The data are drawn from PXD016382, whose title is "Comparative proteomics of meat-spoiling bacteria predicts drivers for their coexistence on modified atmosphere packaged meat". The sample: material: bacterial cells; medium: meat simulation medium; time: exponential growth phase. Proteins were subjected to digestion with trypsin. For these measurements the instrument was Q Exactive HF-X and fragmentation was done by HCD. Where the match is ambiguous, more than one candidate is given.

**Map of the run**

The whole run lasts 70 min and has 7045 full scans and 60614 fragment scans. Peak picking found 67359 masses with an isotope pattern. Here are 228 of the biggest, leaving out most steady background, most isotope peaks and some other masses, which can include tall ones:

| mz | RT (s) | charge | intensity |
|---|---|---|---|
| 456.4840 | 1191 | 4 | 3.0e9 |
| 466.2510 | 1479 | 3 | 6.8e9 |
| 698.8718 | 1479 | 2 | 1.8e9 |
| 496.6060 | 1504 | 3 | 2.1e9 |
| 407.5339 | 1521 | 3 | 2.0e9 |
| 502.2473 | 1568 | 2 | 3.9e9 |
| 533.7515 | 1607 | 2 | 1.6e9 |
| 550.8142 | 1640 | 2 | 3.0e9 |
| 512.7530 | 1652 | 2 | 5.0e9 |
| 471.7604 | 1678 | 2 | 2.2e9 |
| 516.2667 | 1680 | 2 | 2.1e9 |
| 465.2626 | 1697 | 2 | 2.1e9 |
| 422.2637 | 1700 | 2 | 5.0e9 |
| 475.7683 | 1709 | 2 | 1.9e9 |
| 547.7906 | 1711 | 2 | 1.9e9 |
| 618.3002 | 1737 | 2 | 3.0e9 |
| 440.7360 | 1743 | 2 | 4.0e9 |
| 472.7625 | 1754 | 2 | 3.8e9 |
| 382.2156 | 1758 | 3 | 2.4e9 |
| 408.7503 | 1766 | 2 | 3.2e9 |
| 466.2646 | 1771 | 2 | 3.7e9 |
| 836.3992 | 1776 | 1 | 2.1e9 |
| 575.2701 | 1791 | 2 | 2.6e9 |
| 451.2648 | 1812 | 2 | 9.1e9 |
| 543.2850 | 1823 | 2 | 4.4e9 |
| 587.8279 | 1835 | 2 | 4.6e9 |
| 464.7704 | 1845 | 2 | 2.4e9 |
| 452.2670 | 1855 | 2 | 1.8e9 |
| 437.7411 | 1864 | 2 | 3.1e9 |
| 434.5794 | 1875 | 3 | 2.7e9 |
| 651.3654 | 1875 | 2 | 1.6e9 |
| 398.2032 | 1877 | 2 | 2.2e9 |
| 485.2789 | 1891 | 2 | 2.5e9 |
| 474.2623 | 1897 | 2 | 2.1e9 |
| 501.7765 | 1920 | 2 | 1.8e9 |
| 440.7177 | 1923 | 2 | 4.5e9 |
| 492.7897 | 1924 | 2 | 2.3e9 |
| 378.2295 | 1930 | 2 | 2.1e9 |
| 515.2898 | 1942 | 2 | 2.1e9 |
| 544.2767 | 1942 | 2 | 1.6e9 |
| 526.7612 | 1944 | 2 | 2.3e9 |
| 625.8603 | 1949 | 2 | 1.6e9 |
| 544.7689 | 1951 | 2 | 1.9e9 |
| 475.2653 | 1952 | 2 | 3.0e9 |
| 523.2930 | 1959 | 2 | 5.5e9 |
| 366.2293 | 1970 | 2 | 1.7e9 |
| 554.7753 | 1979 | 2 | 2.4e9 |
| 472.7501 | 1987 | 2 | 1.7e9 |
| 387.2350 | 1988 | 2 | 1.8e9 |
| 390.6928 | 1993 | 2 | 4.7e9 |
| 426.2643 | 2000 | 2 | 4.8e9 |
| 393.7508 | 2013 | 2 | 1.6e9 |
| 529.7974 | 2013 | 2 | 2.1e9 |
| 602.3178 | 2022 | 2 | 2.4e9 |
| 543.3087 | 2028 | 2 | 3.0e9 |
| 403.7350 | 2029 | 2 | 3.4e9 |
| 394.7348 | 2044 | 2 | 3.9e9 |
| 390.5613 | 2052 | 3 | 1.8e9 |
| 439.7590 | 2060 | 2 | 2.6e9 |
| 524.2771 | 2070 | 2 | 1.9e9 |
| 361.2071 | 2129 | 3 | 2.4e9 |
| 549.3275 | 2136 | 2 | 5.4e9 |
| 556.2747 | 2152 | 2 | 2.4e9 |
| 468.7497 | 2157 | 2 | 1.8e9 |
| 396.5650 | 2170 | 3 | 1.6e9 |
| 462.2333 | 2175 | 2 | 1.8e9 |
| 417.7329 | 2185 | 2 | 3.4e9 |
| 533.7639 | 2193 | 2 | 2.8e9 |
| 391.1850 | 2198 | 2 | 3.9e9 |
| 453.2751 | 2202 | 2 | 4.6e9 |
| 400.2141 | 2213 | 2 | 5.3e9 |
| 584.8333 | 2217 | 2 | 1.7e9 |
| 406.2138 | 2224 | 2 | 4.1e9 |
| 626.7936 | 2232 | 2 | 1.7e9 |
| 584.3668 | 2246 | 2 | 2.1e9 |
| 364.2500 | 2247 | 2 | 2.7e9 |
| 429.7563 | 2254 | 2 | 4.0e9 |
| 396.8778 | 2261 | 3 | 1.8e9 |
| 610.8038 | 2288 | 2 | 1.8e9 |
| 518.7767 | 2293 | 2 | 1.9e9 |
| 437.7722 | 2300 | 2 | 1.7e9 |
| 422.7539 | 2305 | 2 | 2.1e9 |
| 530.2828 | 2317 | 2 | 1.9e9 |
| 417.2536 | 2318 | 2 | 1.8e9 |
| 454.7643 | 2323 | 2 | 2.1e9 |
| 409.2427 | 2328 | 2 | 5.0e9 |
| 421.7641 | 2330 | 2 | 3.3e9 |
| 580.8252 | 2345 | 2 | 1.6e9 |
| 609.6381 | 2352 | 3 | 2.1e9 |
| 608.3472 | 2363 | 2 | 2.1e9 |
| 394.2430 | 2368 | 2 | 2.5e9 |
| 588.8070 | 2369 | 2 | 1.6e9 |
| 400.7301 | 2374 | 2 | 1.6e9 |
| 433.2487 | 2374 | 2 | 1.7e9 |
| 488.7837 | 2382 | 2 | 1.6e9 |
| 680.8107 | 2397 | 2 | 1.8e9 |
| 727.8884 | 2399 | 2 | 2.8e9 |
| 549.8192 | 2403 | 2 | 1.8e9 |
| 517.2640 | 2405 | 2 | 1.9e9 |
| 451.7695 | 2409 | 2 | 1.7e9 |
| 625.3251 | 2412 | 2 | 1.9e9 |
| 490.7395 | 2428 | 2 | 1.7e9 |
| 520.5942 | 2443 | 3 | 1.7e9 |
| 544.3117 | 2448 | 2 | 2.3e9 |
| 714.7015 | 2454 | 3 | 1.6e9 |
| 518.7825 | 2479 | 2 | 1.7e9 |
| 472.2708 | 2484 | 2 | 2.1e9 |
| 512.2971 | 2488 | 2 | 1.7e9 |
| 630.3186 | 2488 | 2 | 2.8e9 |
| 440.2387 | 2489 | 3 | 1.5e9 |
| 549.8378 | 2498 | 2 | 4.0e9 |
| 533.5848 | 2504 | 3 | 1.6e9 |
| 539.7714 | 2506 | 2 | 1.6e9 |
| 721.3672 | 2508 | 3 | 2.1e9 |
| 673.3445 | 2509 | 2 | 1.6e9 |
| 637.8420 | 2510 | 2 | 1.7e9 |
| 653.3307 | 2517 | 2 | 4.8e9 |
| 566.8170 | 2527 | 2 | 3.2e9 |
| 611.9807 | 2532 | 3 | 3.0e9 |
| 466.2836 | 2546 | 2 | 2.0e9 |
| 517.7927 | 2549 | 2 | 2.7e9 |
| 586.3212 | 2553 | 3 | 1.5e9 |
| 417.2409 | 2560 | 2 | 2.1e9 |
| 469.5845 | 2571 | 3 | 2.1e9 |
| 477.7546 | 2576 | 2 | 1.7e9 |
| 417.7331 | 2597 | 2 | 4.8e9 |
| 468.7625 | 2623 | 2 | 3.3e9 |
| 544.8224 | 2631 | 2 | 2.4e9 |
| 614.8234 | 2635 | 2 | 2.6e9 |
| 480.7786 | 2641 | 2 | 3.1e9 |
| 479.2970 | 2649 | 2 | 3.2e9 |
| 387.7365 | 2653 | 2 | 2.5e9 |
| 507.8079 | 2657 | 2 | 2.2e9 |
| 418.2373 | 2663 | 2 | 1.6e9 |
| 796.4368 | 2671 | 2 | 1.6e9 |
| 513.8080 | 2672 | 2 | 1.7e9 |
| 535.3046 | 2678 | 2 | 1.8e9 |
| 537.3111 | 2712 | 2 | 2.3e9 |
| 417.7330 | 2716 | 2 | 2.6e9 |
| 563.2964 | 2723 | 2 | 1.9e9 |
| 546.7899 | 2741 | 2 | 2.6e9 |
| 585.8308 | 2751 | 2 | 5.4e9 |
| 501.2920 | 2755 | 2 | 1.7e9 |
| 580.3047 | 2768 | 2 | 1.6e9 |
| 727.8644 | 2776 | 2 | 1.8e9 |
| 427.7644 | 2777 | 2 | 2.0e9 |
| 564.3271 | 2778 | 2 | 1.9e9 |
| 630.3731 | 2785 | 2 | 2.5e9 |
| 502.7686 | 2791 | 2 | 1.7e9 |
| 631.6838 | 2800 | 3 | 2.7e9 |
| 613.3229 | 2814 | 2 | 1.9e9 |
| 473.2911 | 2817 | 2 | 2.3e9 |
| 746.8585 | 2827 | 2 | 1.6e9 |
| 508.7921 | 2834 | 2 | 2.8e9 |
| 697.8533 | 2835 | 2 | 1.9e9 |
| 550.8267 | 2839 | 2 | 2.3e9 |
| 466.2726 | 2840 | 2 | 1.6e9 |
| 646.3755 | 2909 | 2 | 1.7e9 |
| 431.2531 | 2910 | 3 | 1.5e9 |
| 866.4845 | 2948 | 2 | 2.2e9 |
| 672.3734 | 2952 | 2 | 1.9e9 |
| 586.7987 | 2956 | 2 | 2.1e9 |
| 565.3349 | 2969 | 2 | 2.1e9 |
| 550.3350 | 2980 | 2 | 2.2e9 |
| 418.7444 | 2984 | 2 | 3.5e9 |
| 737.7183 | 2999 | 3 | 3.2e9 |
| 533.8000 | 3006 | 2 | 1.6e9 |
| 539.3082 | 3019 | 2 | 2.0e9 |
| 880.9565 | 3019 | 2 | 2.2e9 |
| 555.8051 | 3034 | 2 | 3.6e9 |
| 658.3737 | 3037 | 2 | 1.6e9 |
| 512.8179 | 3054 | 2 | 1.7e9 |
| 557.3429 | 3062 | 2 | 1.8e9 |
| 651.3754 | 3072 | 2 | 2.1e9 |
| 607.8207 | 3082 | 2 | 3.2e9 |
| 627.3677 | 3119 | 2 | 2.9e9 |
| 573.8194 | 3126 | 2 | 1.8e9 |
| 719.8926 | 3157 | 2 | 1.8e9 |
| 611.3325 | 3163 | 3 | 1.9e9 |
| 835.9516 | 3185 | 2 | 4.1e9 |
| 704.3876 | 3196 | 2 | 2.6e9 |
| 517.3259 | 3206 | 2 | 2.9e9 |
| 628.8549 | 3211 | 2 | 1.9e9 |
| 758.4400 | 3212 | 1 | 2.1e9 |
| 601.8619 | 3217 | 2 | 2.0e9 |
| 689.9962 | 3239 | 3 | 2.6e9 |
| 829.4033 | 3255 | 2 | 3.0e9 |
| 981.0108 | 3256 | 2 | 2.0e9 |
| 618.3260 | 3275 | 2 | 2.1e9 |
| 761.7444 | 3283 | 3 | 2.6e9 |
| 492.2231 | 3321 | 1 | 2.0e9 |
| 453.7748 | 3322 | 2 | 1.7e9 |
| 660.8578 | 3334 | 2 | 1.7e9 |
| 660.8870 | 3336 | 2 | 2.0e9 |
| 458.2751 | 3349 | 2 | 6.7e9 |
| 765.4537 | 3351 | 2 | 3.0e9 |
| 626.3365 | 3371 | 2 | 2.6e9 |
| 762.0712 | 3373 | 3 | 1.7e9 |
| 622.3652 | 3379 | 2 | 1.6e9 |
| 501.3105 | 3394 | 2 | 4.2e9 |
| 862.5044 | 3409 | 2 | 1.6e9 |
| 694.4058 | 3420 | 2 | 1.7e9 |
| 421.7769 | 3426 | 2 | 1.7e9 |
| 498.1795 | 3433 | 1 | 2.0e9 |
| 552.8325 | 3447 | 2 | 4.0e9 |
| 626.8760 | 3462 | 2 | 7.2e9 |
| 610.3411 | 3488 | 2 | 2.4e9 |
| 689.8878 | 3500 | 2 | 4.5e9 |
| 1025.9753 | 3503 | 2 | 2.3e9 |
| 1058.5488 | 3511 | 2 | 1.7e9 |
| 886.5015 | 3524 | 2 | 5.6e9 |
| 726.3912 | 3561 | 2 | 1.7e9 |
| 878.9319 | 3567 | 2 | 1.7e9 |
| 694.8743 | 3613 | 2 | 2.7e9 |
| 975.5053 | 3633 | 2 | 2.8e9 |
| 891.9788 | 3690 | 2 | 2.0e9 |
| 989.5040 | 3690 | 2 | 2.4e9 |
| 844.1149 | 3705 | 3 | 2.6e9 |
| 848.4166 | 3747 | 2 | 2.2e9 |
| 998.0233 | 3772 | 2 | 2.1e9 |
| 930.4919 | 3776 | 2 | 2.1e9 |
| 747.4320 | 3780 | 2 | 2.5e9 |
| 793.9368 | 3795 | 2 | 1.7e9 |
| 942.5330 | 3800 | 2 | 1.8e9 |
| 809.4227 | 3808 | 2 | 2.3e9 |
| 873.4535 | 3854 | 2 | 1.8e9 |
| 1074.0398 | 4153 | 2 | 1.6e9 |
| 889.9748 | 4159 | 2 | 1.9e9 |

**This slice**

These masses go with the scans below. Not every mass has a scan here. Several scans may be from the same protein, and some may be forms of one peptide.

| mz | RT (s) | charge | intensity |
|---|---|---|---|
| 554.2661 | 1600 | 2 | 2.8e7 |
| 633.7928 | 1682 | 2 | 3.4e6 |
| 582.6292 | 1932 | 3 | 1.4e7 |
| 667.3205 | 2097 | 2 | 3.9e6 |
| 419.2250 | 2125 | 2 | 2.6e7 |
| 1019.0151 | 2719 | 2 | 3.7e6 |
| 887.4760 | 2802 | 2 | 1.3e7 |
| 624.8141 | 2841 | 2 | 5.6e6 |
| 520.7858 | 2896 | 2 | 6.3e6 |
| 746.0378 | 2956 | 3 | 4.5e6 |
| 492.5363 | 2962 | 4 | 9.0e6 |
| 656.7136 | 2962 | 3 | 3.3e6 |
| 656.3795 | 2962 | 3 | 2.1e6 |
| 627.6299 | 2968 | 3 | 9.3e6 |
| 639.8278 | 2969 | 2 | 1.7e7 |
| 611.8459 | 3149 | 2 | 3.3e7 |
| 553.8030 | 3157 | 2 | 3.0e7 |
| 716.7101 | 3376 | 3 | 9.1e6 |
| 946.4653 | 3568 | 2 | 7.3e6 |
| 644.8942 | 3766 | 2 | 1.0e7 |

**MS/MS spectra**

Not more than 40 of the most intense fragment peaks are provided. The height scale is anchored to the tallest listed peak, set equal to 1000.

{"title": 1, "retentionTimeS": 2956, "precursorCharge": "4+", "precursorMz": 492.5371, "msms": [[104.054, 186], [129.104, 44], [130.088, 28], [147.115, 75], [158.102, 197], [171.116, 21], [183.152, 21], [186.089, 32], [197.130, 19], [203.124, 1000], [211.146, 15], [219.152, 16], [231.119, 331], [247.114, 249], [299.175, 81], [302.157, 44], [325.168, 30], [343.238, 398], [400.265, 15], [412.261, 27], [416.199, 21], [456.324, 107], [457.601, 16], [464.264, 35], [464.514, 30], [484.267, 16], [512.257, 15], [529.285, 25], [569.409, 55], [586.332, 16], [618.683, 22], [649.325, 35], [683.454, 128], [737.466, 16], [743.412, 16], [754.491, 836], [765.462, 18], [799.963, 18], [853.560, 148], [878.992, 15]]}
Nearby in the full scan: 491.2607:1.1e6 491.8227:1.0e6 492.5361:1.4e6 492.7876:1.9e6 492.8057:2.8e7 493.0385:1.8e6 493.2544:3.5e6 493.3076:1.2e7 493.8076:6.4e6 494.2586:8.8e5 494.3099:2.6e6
Likeliest peptide: LPSALDNRPLKLPEFEK
Probability: 0.90
Annotated peaks: 147.115 -> y1; 129.104 -> y1-H2O; 649.325 -> y5; 464.264 -> y16(4+); 464.514 -> y16(4+) M+1; 325.168 -> y5(2+); 130.088 -> y1-NH3; 618.683 -> y16(3+); 183.152 -> a2; 799.963 -> y13(2+); 457.601 -> y11(3+); 586.332 -> y15(3+); 743.412 -> y12(2+); 878.992 -> y15(2+); 211.146 -> b2
Probably mixed in: MVANILPVK (2+), giving 231.119 -> b2; 302.157 -> b3; 343.238 -> y3; 416.199 -> b4; 456.324 -> y4; 529.285 -> b5; 569.409 -> y5; 683.454 -> y6; 754.491 -> y7; 853.560 -> y8

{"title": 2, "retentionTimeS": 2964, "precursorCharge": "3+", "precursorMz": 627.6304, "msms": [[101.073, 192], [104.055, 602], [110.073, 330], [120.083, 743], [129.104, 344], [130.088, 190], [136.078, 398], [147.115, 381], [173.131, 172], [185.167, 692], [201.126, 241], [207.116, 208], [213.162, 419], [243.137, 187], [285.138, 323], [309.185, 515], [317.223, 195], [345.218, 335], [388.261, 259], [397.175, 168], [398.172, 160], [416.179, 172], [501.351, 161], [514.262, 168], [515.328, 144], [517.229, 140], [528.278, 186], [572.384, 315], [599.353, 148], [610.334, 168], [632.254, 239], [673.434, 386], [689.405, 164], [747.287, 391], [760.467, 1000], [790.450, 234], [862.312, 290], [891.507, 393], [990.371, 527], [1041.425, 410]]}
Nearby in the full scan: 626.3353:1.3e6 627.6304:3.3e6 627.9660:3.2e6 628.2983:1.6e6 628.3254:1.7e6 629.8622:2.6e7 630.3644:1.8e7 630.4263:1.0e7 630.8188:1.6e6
Likeliest peptide: HFMTDDDQMSTALAGIK
Probability: 0.99
Annotated peaks: 760.467 -> y8; 120.083 -> imm(F); 104.055 -> imm(M); 990.371 -> b8; 891.507 -> y9; 747.287 -> b6; 673.434 -> y7; 147.115 -> y1; 129.104 -> y1-H2O; 110.073 -> imm(H); 285.138 -> b2; 572.384 -> y6; 862.312 -> b7; 388.261 -> y4; 632.254 -> b5; 317.223 -> y3; 101.073 -> imm(Q); 130.088 -> y1-NH3; 416.179 -> b3; 501.351 -> y5; 398.172 -> b3-H2O; 517.229 -> b4

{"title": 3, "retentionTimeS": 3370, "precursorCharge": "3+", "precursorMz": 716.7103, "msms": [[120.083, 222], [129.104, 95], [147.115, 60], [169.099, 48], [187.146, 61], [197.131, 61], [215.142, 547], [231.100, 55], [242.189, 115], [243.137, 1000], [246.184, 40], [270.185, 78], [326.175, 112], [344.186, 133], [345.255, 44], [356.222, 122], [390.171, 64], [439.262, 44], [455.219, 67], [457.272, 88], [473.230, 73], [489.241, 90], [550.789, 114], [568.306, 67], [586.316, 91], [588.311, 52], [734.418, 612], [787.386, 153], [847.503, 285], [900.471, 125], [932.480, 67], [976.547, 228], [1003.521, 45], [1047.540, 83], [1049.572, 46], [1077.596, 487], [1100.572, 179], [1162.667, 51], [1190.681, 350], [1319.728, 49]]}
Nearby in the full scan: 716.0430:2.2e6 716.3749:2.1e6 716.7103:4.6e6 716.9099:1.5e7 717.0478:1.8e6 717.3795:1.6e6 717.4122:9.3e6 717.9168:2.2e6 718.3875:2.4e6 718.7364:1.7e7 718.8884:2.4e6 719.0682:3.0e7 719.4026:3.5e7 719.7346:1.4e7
Likeliest peptide: VRGDVMEIFPASEDELALR selected as M+1
Probability: 0.90
Annotated peaks: 120.083 -> imm(F); 1100.572 -> y10; 787.386 -> b7; 900.471 -> b8; 550.789 -> y10(2+); 1047.540 -> b9; 932.480 -> y8; 1003.521 -> y9

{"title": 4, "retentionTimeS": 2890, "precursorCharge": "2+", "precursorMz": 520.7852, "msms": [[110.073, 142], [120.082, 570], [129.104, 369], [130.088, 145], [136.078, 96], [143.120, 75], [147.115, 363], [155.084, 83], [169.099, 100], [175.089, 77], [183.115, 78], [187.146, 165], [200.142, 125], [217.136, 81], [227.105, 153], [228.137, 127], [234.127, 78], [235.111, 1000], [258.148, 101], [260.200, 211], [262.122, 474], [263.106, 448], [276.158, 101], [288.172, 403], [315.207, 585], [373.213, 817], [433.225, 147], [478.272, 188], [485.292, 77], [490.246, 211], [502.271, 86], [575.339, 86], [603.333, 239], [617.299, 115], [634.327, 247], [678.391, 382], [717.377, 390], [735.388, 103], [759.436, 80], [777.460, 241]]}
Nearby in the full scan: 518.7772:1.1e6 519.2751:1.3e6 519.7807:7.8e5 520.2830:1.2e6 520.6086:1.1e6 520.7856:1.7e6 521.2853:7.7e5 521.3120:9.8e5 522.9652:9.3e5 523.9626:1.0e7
Likeliest peptide: DFVSIYPAK selected as M+1
Probability: 0.99
Annotated peaks: 235.111 -> a2; 315.207 -> y3; 120.082 -> imm(F); 263.106 -> b2; 678.391 -> y6; 129.104 -> y1-H2O; 147.115 -> y1; 777.460 -> y7; 478.272 -> y4; 130.088 -> y1-NH3; 200.142 -> y2-H2O; 169.099 -> internal PA; 136.078 -> imm(Y)

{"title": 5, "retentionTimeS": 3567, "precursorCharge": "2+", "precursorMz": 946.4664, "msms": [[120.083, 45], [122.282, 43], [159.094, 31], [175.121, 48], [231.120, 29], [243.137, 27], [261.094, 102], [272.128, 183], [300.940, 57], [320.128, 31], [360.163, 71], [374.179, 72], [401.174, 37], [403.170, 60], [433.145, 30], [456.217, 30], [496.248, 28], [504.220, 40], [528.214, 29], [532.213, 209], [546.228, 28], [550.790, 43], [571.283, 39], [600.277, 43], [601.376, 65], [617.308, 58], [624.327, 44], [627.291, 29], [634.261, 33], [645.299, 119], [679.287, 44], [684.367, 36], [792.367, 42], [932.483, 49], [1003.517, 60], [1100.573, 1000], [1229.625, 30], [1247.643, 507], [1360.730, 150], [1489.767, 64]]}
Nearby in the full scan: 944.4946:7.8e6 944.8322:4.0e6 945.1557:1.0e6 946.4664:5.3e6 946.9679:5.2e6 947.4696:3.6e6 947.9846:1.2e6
Likeliest peptide: GDVMEIFPASEDELALR
Probability: 0.90
Annotated peaks: 1100.573 -> y10; 1247.643 -> y11; 532.213 -> b5; 272.128 -> b3; 1360.730 -> y12; 645.299 -> b6; 261.094 -> internal ME; 374.179 -> internal MEI; 360.163 -> internal VME; 601.376 -> y5; 1489.767 -> y13; 1003.517 -> y9; 403.170 -> b4; 617.308 -> a6; 932.483 -> y8; 175.121 -> y1; 120.083 -> imm(F); 624.327 -> y11(2+); 550.790 -> y10(2+); 792.367 -> b7; 504.220 -> a5; 1229.625 -> y11-H2O; 627.291 -> b6-H2O; 231.120 -> internal VM; 243.137 -> internal EI

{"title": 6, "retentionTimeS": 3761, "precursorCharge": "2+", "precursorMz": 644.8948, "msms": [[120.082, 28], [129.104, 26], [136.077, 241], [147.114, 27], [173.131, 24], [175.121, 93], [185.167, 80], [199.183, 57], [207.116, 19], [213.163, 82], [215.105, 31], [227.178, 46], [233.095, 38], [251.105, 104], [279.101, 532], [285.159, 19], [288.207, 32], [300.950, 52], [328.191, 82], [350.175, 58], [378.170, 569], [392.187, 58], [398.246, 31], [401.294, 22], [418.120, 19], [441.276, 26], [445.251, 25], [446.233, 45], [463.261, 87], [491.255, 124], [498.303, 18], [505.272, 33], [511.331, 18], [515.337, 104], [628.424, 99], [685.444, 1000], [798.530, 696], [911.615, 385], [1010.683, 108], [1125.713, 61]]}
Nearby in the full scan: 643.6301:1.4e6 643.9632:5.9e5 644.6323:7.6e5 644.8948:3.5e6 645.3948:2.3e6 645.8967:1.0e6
Likeliest peptide: YDVLIGINLLR
Probability: 0.99
Annotated peaks: 685.444 -> y6; 798.530 -> y7; 378.170 -> b3; 279.101 -> b2; 911.615 -> y8; 136.077 -> imm(Y); 491.255 -> b4; 1010.683 -> y9; 251.105 -> a2; 515.337 -> y4; 628.424 -> y5; 175.121 -> y1; 463.261 -> a4; 213.163 -> internal VL; 328.191 -> internal DVL; 185.167 -> internal VL-CO; 1125.713 -> y10; 350.175 -> a3; 199.183 -> internal LI-CO; 227.178 -> internal LI; 288.207 -> y2; 215.105 -> internal DV; 398.246 -> internal IGIN; 441.276 -> internal DVLI; 401.294 -> y3; 285.159 -> internal GIN

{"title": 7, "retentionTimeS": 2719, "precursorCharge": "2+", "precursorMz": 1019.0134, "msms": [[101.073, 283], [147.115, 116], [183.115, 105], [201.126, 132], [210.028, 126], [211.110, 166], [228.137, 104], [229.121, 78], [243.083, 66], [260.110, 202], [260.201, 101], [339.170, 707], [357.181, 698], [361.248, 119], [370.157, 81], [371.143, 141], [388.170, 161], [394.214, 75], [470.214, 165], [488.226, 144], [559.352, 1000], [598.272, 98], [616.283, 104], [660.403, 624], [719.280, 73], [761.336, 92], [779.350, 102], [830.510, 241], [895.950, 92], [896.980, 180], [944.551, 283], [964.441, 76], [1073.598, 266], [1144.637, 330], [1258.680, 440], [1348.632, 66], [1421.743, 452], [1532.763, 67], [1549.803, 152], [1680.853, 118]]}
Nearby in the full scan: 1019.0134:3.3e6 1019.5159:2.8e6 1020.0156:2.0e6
Likeliest peptide: EVQMQYNAENGITPTTIK
Probability: 0.99
Annotated peaks: 559.352 -> y5; 339.170 -> b3-H2O; 357.181 -> b3; 660.403 -> y6; 1421.743 -> y13; 1258.680 -> y12; 1144.637 -> y11; 101.073 -> imm(Q); 944.551 -> y9; 1073.598 -> y10; 830.510 -> y8; 260.110 -> internal QM; 211.110 -> b2-H2O; 470.214 -> b4-H2O; 388.170 -> internal QMQ; 1549.803 -> y14; 488.226 -> b4; 201.126 -> a2; 361.248 -> y3; 1680.853 -> y15; 147.115 -> y1; 616.283 -> b5; 228.137 -> internal VQ; 779.350 -> b6; 260.201 -> y2; 598.272 -> b5-H2O; 895.950 -> y16-H2O(2+); 761.336 -> b6-H2O; 229.121 -> b2; 964.441 -> b8; 1532.763 -> y14-NH3

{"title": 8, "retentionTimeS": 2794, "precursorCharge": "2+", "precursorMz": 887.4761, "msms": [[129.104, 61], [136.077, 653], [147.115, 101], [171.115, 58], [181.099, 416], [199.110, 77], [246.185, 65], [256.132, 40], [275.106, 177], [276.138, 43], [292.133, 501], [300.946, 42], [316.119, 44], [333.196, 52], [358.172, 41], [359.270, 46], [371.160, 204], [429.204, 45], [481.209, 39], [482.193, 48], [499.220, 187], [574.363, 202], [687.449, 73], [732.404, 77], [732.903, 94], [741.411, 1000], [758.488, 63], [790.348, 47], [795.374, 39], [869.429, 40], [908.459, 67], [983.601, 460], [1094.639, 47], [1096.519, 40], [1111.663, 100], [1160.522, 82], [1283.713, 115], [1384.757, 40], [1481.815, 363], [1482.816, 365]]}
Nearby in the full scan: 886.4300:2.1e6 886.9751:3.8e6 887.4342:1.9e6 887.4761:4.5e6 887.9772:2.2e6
Likeliest peptide: YQPTGDQPQAISQLVK selected as M+1
Probability: 0.99
Annotated peaks: 741.411 -> y14(2+); 136.077 -> imm(Y); 292.133 -> b2; 983.601 -> y9; 181.099 -> internal PT-H2O; 1482.816 -> y14 M+1; 1481.815 -> y14; 371.160 -> internal PTGD; 574.363 -> y5; 499.220 -> internal PTGDQ; 275.106 -> b2-NH3; 1283.713 -> y12; 147.115 -> y1; 1111.663 -> y10; 732.903 -> y14-NH3(2+); 732.404 -> y14-H2O(2+); 199.110 -> internal PT; 687.449 -> y6; 246.185 -> y2; 758.488 -> y7; 129.104 -> y1-H2O; 171.115 -> internal PT-CO; 1094.639 -> y10-NH3; 790.348 -> b7; 359.270 -> y3; 1384.757 -> y13; 256.132 -> internal PTG

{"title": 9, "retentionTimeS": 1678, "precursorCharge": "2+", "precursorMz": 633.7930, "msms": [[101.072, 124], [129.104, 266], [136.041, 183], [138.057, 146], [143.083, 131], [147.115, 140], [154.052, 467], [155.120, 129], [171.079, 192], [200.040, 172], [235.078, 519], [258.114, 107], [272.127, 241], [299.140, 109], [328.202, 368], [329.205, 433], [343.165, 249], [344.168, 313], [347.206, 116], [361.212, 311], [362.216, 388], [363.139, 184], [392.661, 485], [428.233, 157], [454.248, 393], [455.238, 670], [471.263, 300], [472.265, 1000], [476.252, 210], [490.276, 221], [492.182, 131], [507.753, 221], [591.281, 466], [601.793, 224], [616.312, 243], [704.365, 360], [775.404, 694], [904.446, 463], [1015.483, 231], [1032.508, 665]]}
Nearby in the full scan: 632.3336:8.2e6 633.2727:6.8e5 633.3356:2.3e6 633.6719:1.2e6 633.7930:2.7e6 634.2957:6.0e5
Likeliest peptide: SM[Oxidation]QEAIDETAR
Probability: 0.99
Annotated peaks: 775.404 -> y7; 1032.508 -> y9; 235.078 -> b2; 591.281 -> y5; 904.446 -> y8; 704.365 -> y6; 1015.483 -> y9-NH3; 601.793 -> prec-CH4SO(2+); 507.753 -> y9-H2O(2+); 476.252 -> y4; 171.079 -> b2-CH4SO; 363.139 -> b3; 492.182 -> b4; 101.072 -> imm(Q); 347.206 -> y3; 299.140 -> b3-CH4SO

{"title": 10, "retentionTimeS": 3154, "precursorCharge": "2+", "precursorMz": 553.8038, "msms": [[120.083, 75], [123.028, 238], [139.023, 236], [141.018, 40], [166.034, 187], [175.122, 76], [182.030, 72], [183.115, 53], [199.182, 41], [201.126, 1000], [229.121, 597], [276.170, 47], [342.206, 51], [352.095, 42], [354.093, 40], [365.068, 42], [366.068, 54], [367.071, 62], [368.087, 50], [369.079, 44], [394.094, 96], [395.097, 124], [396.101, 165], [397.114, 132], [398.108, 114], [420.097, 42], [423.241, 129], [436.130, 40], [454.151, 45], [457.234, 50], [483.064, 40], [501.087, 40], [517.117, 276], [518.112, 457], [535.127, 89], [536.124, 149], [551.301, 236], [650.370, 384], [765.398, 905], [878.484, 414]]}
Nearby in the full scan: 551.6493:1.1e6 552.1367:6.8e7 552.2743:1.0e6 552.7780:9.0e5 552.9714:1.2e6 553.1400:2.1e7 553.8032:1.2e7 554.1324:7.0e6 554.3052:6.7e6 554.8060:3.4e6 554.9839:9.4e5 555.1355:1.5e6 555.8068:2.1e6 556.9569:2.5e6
Likeliest peptide: DLIDVQFTR
Probability: 0.99
Annotated peaks: 201.126 -> a2; 765.398 -> y6; 229.121 -> b2; 878.484 -> y7; 650.370 -> y5; 551.301 -> y4; 423.241 -> y3; 175.122 -> y1; 120.083 -> imm(F); 342.206 -> b3; 457.234 -> b4; 276.170 -> y2

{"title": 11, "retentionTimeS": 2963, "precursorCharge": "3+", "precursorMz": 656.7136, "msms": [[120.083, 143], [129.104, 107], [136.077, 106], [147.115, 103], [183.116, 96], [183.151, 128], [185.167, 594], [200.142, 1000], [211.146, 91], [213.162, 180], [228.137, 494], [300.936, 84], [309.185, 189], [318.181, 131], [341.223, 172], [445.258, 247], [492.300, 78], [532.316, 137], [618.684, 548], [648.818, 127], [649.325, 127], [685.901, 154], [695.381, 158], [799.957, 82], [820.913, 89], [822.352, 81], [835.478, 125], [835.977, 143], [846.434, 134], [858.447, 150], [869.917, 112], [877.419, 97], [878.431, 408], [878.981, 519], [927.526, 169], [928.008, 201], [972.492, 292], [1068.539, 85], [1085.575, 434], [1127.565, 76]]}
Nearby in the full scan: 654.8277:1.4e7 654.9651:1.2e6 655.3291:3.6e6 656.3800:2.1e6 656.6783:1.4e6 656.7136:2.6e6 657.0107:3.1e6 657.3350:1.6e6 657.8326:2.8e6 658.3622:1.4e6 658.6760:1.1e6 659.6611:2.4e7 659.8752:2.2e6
Likeliest peptide: LPSALDNRPLKLPEFEK selected as M+1
Probability: 0.90
Annotated peaks: 618.684 -> y16(3+); 927.526 -> y16(2+); 685.901 -> y11(2+); 835.977 -> y14(2+) M+1; 120.083 -> imm(F); 183.151 -> a2; 649.325 -> y5; 835.478 -> y14(2+); 129.104 -> y1-H2O; 147.115 -> y1; 211.146 -> b2; 799.957 -> y13(2+)

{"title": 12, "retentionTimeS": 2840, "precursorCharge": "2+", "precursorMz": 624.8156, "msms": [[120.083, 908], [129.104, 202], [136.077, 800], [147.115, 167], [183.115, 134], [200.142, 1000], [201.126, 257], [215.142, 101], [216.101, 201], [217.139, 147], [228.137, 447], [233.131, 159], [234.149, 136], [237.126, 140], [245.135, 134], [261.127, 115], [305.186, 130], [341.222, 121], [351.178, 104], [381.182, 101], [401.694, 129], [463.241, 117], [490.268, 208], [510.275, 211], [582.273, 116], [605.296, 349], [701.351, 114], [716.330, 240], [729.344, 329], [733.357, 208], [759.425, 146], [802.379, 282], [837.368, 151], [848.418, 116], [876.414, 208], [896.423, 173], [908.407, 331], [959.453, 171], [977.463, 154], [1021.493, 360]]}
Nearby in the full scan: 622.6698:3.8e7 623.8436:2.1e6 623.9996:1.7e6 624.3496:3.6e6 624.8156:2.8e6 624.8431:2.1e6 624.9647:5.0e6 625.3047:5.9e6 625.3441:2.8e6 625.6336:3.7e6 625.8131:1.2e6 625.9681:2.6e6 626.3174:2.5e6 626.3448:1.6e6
Likeliest peptide: NIIANMEGQMK
Probability: 0.99
Annotated peaks: 200.142 -> a2; 228.137 -> b2; 1021.493 -> y9; 908.407 -> y8; 129.104 -> y1-H2O; 147.115 -> y1; 837.368 -> y7; 341.222 -> b3; 463.241 -> y4; 261.127 -> y2-NH3

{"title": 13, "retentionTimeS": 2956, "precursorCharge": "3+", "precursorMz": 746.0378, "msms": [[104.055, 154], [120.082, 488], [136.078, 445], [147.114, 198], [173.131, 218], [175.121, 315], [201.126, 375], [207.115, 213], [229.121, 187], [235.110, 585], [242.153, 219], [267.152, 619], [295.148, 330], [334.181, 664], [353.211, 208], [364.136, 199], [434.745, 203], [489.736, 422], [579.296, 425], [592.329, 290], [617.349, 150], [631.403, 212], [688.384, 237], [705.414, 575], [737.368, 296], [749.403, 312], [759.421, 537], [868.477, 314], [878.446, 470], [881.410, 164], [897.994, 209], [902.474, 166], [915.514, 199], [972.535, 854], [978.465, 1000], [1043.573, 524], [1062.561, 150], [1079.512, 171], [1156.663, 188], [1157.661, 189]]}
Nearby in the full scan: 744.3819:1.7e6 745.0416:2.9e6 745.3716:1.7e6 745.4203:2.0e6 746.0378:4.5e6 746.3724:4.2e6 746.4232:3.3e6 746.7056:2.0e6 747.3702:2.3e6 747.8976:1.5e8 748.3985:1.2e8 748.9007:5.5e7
Likeliest peptide: HVNQIIYMSATPGDYELER
Probability: 0.90
Annotated peaks: 978.465 -> y8; 705.414 -> b6; 136.078 -> imm(Y); 579.296 -> b10(2+); 489.736 -> y8(2+); 175.121 -> y1; 868.477 -> b7; 592.329 -> b5; 688.384 -> b6-NH3; 353.211 -> b6(2+); 434.745 -> b7(2+); 1079.512 -> y9; 881.410 -> y7; 104.055 -> imm(M)
Probably mixed in: SFVLAGGVAANSQLR (2+), giving 235.110 -> b2; 334.181 -> b3; 759.421 -> y7; 915.514 -> y9; 972.535 -> y10; 1043.573 -> y11; 1156.663 -> y12

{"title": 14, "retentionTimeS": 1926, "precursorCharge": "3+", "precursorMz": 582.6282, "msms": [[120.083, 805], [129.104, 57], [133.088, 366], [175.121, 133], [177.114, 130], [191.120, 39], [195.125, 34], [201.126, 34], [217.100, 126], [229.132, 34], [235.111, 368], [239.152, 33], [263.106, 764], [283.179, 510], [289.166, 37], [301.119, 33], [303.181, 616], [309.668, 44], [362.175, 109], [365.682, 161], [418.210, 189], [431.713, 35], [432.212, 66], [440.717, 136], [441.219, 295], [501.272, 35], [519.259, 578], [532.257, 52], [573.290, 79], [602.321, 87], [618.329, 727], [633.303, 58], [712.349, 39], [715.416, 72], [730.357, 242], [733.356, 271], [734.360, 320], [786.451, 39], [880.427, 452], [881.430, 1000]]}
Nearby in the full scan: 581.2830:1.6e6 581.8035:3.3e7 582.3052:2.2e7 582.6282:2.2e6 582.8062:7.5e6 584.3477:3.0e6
Likeliest peptide: not identified

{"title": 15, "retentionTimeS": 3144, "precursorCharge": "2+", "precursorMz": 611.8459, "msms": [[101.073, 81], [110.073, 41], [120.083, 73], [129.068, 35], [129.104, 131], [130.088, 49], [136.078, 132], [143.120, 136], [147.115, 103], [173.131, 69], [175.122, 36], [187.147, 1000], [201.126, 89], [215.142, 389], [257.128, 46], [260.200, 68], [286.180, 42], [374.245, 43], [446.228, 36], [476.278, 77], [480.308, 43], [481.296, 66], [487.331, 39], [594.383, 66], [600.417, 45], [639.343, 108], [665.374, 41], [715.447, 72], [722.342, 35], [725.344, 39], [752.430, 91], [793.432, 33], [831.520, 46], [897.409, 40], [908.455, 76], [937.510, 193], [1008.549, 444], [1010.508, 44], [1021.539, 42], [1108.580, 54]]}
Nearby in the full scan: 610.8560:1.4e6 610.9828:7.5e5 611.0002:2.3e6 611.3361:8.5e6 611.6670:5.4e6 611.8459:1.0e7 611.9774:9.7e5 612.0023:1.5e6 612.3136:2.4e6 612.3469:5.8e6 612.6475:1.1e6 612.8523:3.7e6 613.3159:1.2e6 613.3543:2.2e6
Likeliest peptide: TLAGQLYSELK
Probability: 0.99
Annotated peaks: 187.147 -> a2; 1008.549 -> y9; 215.142 -> b2; 937.510 -> y8; 136.078 -> imm(Y); 129.104 -> y1-H2O; 639.343 -> y5; 147.115 -> y1; 752.430 -> y6; 101.073 -> imm(Q); 476.278 -> y4; 260.200 -> y2; 130.088 -> y1-NH3; 257.128 -> internal AGQ; 286.180 -> b3; 129.068 -> internal AG
Probably mixed in: ISLDQTEIFR (2+), giving 175.122 -> y1; 201.126 -> b2; 665.374 -> y5; 793.432 -> y6; 908.455 -> y7; 1021.539 -> y8; 1108.580 -> y9

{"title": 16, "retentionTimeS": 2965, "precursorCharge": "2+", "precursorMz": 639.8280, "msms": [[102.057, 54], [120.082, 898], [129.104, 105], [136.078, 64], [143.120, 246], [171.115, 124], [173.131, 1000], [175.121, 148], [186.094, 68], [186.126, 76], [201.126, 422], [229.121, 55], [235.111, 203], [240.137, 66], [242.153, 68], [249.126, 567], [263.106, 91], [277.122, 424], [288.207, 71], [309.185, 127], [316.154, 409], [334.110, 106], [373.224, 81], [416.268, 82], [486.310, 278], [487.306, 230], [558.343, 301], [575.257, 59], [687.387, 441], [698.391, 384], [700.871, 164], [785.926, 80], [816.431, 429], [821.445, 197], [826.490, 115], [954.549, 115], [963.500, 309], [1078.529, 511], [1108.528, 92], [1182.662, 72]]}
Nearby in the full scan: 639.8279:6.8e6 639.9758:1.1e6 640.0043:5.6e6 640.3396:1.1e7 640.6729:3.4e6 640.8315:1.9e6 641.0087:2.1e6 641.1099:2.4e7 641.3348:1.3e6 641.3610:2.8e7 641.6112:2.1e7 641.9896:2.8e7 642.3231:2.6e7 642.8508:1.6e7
Likeliest peptide: SLDFEEAAQLR
Probability: 0.99
Annotated peaks: 173.131 -> a2; 120.082 -> imm(F); 1078.529 -> y9; 687.387 -> y6; 816.431 -> y7; 201.126 -> b2; 316.154 -> b3; 963.500 -> y8; 558.343 -> y5; 487.306 -> y4; 235.111 -> internal DF-CO; 175.121 -> y1; 263.106 -> internal DF; 416.268 -> y3; 288.207 -> y2; 242.153 -> internal QL; 229.121 -> internal LD; 102.057 -> imm(E)
Probably mixed in: FEAGISMDIQKPDLPTR (3+), giving 277.122 -> b2; 373.224 -> y3; 486.310 -> y4; 698.391 -> y6; 826.490 -> y7; 954.549 -> y8; 1182.662 -> y10

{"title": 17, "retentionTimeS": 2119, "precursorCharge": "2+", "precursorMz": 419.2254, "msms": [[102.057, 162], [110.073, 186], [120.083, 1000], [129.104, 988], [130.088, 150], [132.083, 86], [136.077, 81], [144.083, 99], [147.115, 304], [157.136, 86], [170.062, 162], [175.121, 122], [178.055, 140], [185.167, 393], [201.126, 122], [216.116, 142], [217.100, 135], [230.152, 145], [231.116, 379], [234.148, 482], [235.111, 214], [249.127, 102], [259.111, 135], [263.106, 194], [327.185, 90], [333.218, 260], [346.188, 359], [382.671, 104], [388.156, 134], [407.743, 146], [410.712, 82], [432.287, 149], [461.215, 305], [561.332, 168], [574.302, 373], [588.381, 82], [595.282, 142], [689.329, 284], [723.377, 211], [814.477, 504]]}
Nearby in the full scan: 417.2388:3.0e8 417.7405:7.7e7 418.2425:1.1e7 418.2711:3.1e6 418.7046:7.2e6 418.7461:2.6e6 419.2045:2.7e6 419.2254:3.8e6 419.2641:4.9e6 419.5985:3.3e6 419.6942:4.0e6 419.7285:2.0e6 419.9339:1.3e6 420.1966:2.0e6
Likeliest peptide: EFEVVSK
Probability: 0.99
Annotated peaks: 120.083 -> imm(F); 129.104 -> y1-H2O; 234.148 -> y2; 346.188 -> y6-NH3(2+); 147.115 -> y1; 333.218 -> y3; 561.332 -> y5; 102.057 -> a1; 130.088 -> y1-NH3; 432.287 -> y4; 259.111 -> b2-H2O; 388.156 -> b3-H2O; 249.127 -> a2; 410.712 -> prec-NH3(2+)

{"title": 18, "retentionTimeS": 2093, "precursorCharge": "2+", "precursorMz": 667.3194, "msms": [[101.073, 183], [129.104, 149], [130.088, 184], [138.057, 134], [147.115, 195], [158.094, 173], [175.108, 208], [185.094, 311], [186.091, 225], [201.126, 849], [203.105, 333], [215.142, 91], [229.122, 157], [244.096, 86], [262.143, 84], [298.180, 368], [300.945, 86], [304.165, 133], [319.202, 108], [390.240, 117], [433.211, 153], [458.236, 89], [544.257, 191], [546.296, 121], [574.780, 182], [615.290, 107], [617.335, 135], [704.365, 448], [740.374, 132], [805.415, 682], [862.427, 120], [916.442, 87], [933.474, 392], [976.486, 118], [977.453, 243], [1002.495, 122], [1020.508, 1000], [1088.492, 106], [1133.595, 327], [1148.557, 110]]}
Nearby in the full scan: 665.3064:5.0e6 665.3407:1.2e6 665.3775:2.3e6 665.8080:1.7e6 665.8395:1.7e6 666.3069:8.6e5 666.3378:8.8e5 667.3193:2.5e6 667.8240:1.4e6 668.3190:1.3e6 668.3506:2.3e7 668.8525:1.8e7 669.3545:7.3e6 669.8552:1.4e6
Likeliest peptide: NAN[Deamidated]GHVIMYADK
Probability: 0.75
Runners-up: other, 0.25
Annotated peaks: 186.091 -> b2; 147.115 -> y1; 130.088 -> y1-NH3; 574.780 -> y10(2+); 158.094 -> a2; 129.104 -> y1-H2O; 740.374 -> y6; 1148.557 -> y10; 262.143 -> y2

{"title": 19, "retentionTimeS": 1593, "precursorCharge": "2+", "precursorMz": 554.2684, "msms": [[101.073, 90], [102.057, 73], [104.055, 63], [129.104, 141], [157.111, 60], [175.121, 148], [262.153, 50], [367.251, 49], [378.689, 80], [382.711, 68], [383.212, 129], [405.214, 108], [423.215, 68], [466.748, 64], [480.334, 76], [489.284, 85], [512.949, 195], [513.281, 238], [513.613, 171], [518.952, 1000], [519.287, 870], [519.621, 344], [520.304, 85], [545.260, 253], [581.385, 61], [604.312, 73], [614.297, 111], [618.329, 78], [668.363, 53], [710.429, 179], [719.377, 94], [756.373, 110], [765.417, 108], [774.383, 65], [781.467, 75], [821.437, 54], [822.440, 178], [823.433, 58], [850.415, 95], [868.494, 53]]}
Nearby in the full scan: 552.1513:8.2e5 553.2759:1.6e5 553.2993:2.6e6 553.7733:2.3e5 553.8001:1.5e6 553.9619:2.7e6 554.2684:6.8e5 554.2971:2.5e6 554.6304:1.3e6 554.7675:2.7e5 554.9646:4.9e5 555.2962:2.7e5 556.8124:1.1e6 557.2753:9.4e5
Likeliest peptide: QEMTEQVSR
Probability: 0.99
Annotated peaks: 545.260 -> prec-H2O(2+); 175.121 -> y1; 850.415 -> y7; 719.377 -> y6; 101.073 -> a1; 489.284 -> y4; 618.329 -> y5; 102.057 -> imm(E); 104.055 -> imm(M); 157.111 -> y1-H2O; 262.153 -> y2

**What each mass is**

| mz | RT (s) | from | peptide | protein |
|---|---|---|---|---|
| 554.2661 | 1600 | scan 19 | QEMTEQVSR | uvrB |
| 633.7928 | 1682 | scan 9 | SM[Oxidation]QEAIDETAR | uvrB |
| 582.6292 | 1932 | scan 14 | unknown | - |
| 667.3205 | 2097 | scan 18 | NAN[Deamidated]GHVIMYADK (uncertain) | uvrB, if the peptide is right |
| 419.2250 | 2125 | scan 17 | EFEVVSK | a variant or close relative of uvrB |
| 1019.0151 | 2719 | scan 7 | EVQMQYNAENGITPTTIK | uvrB |
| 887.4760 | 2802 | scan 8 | YQPTGDQPQAISQLVK selected as M+1 | uvrB |
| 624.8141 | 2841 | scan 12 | NIIANMEGQMK | uvrB |
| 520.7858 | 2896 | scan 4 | DFVSIYPAK selected as M+1 | uvrB |
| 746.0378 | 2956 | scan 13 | HVNQIIYMSATPGDYELER | uvrB |
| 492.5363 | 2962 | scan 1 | LPSALDNRPLKLPEFEK | uvrB |
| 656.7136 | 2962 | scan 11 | LPSALDNRPLKLPEFEK selected as M+1 | uvrB |
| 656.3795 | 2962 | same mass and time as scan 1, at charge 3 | LPSALDNRPLKLPEFEK | uvrB |
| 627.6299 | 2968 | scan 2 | HFMTDDDQMSTALAGIK | uvrB |
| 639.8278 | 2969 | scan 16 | SLDFEEAAQLR | uvrB |
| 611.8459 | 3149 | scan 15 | TLAGQLYSELK | uvrB |
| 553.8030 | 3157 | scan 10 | DLIDVQFTR | uvrB |
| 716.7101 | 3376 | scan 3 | VRGDVMEIFPASEDELALR selected as M+1 | uvrB |
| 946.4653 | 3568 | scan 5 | GDVMEIFPASEDELALR | uvrB |
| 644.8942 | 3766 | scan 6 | YDVLIGINLLR | uvrB |

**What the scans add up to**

- Scans 1, 2, 3, 4, 5, 6, 7, 8, 9, 10, 11, 12, 13, 15, 16, 17 and 19: 16 peptides of UvrABC system protein B (uvrB, A0A9Q3SW02) or of its close relatives. Scan 18 may belong here too.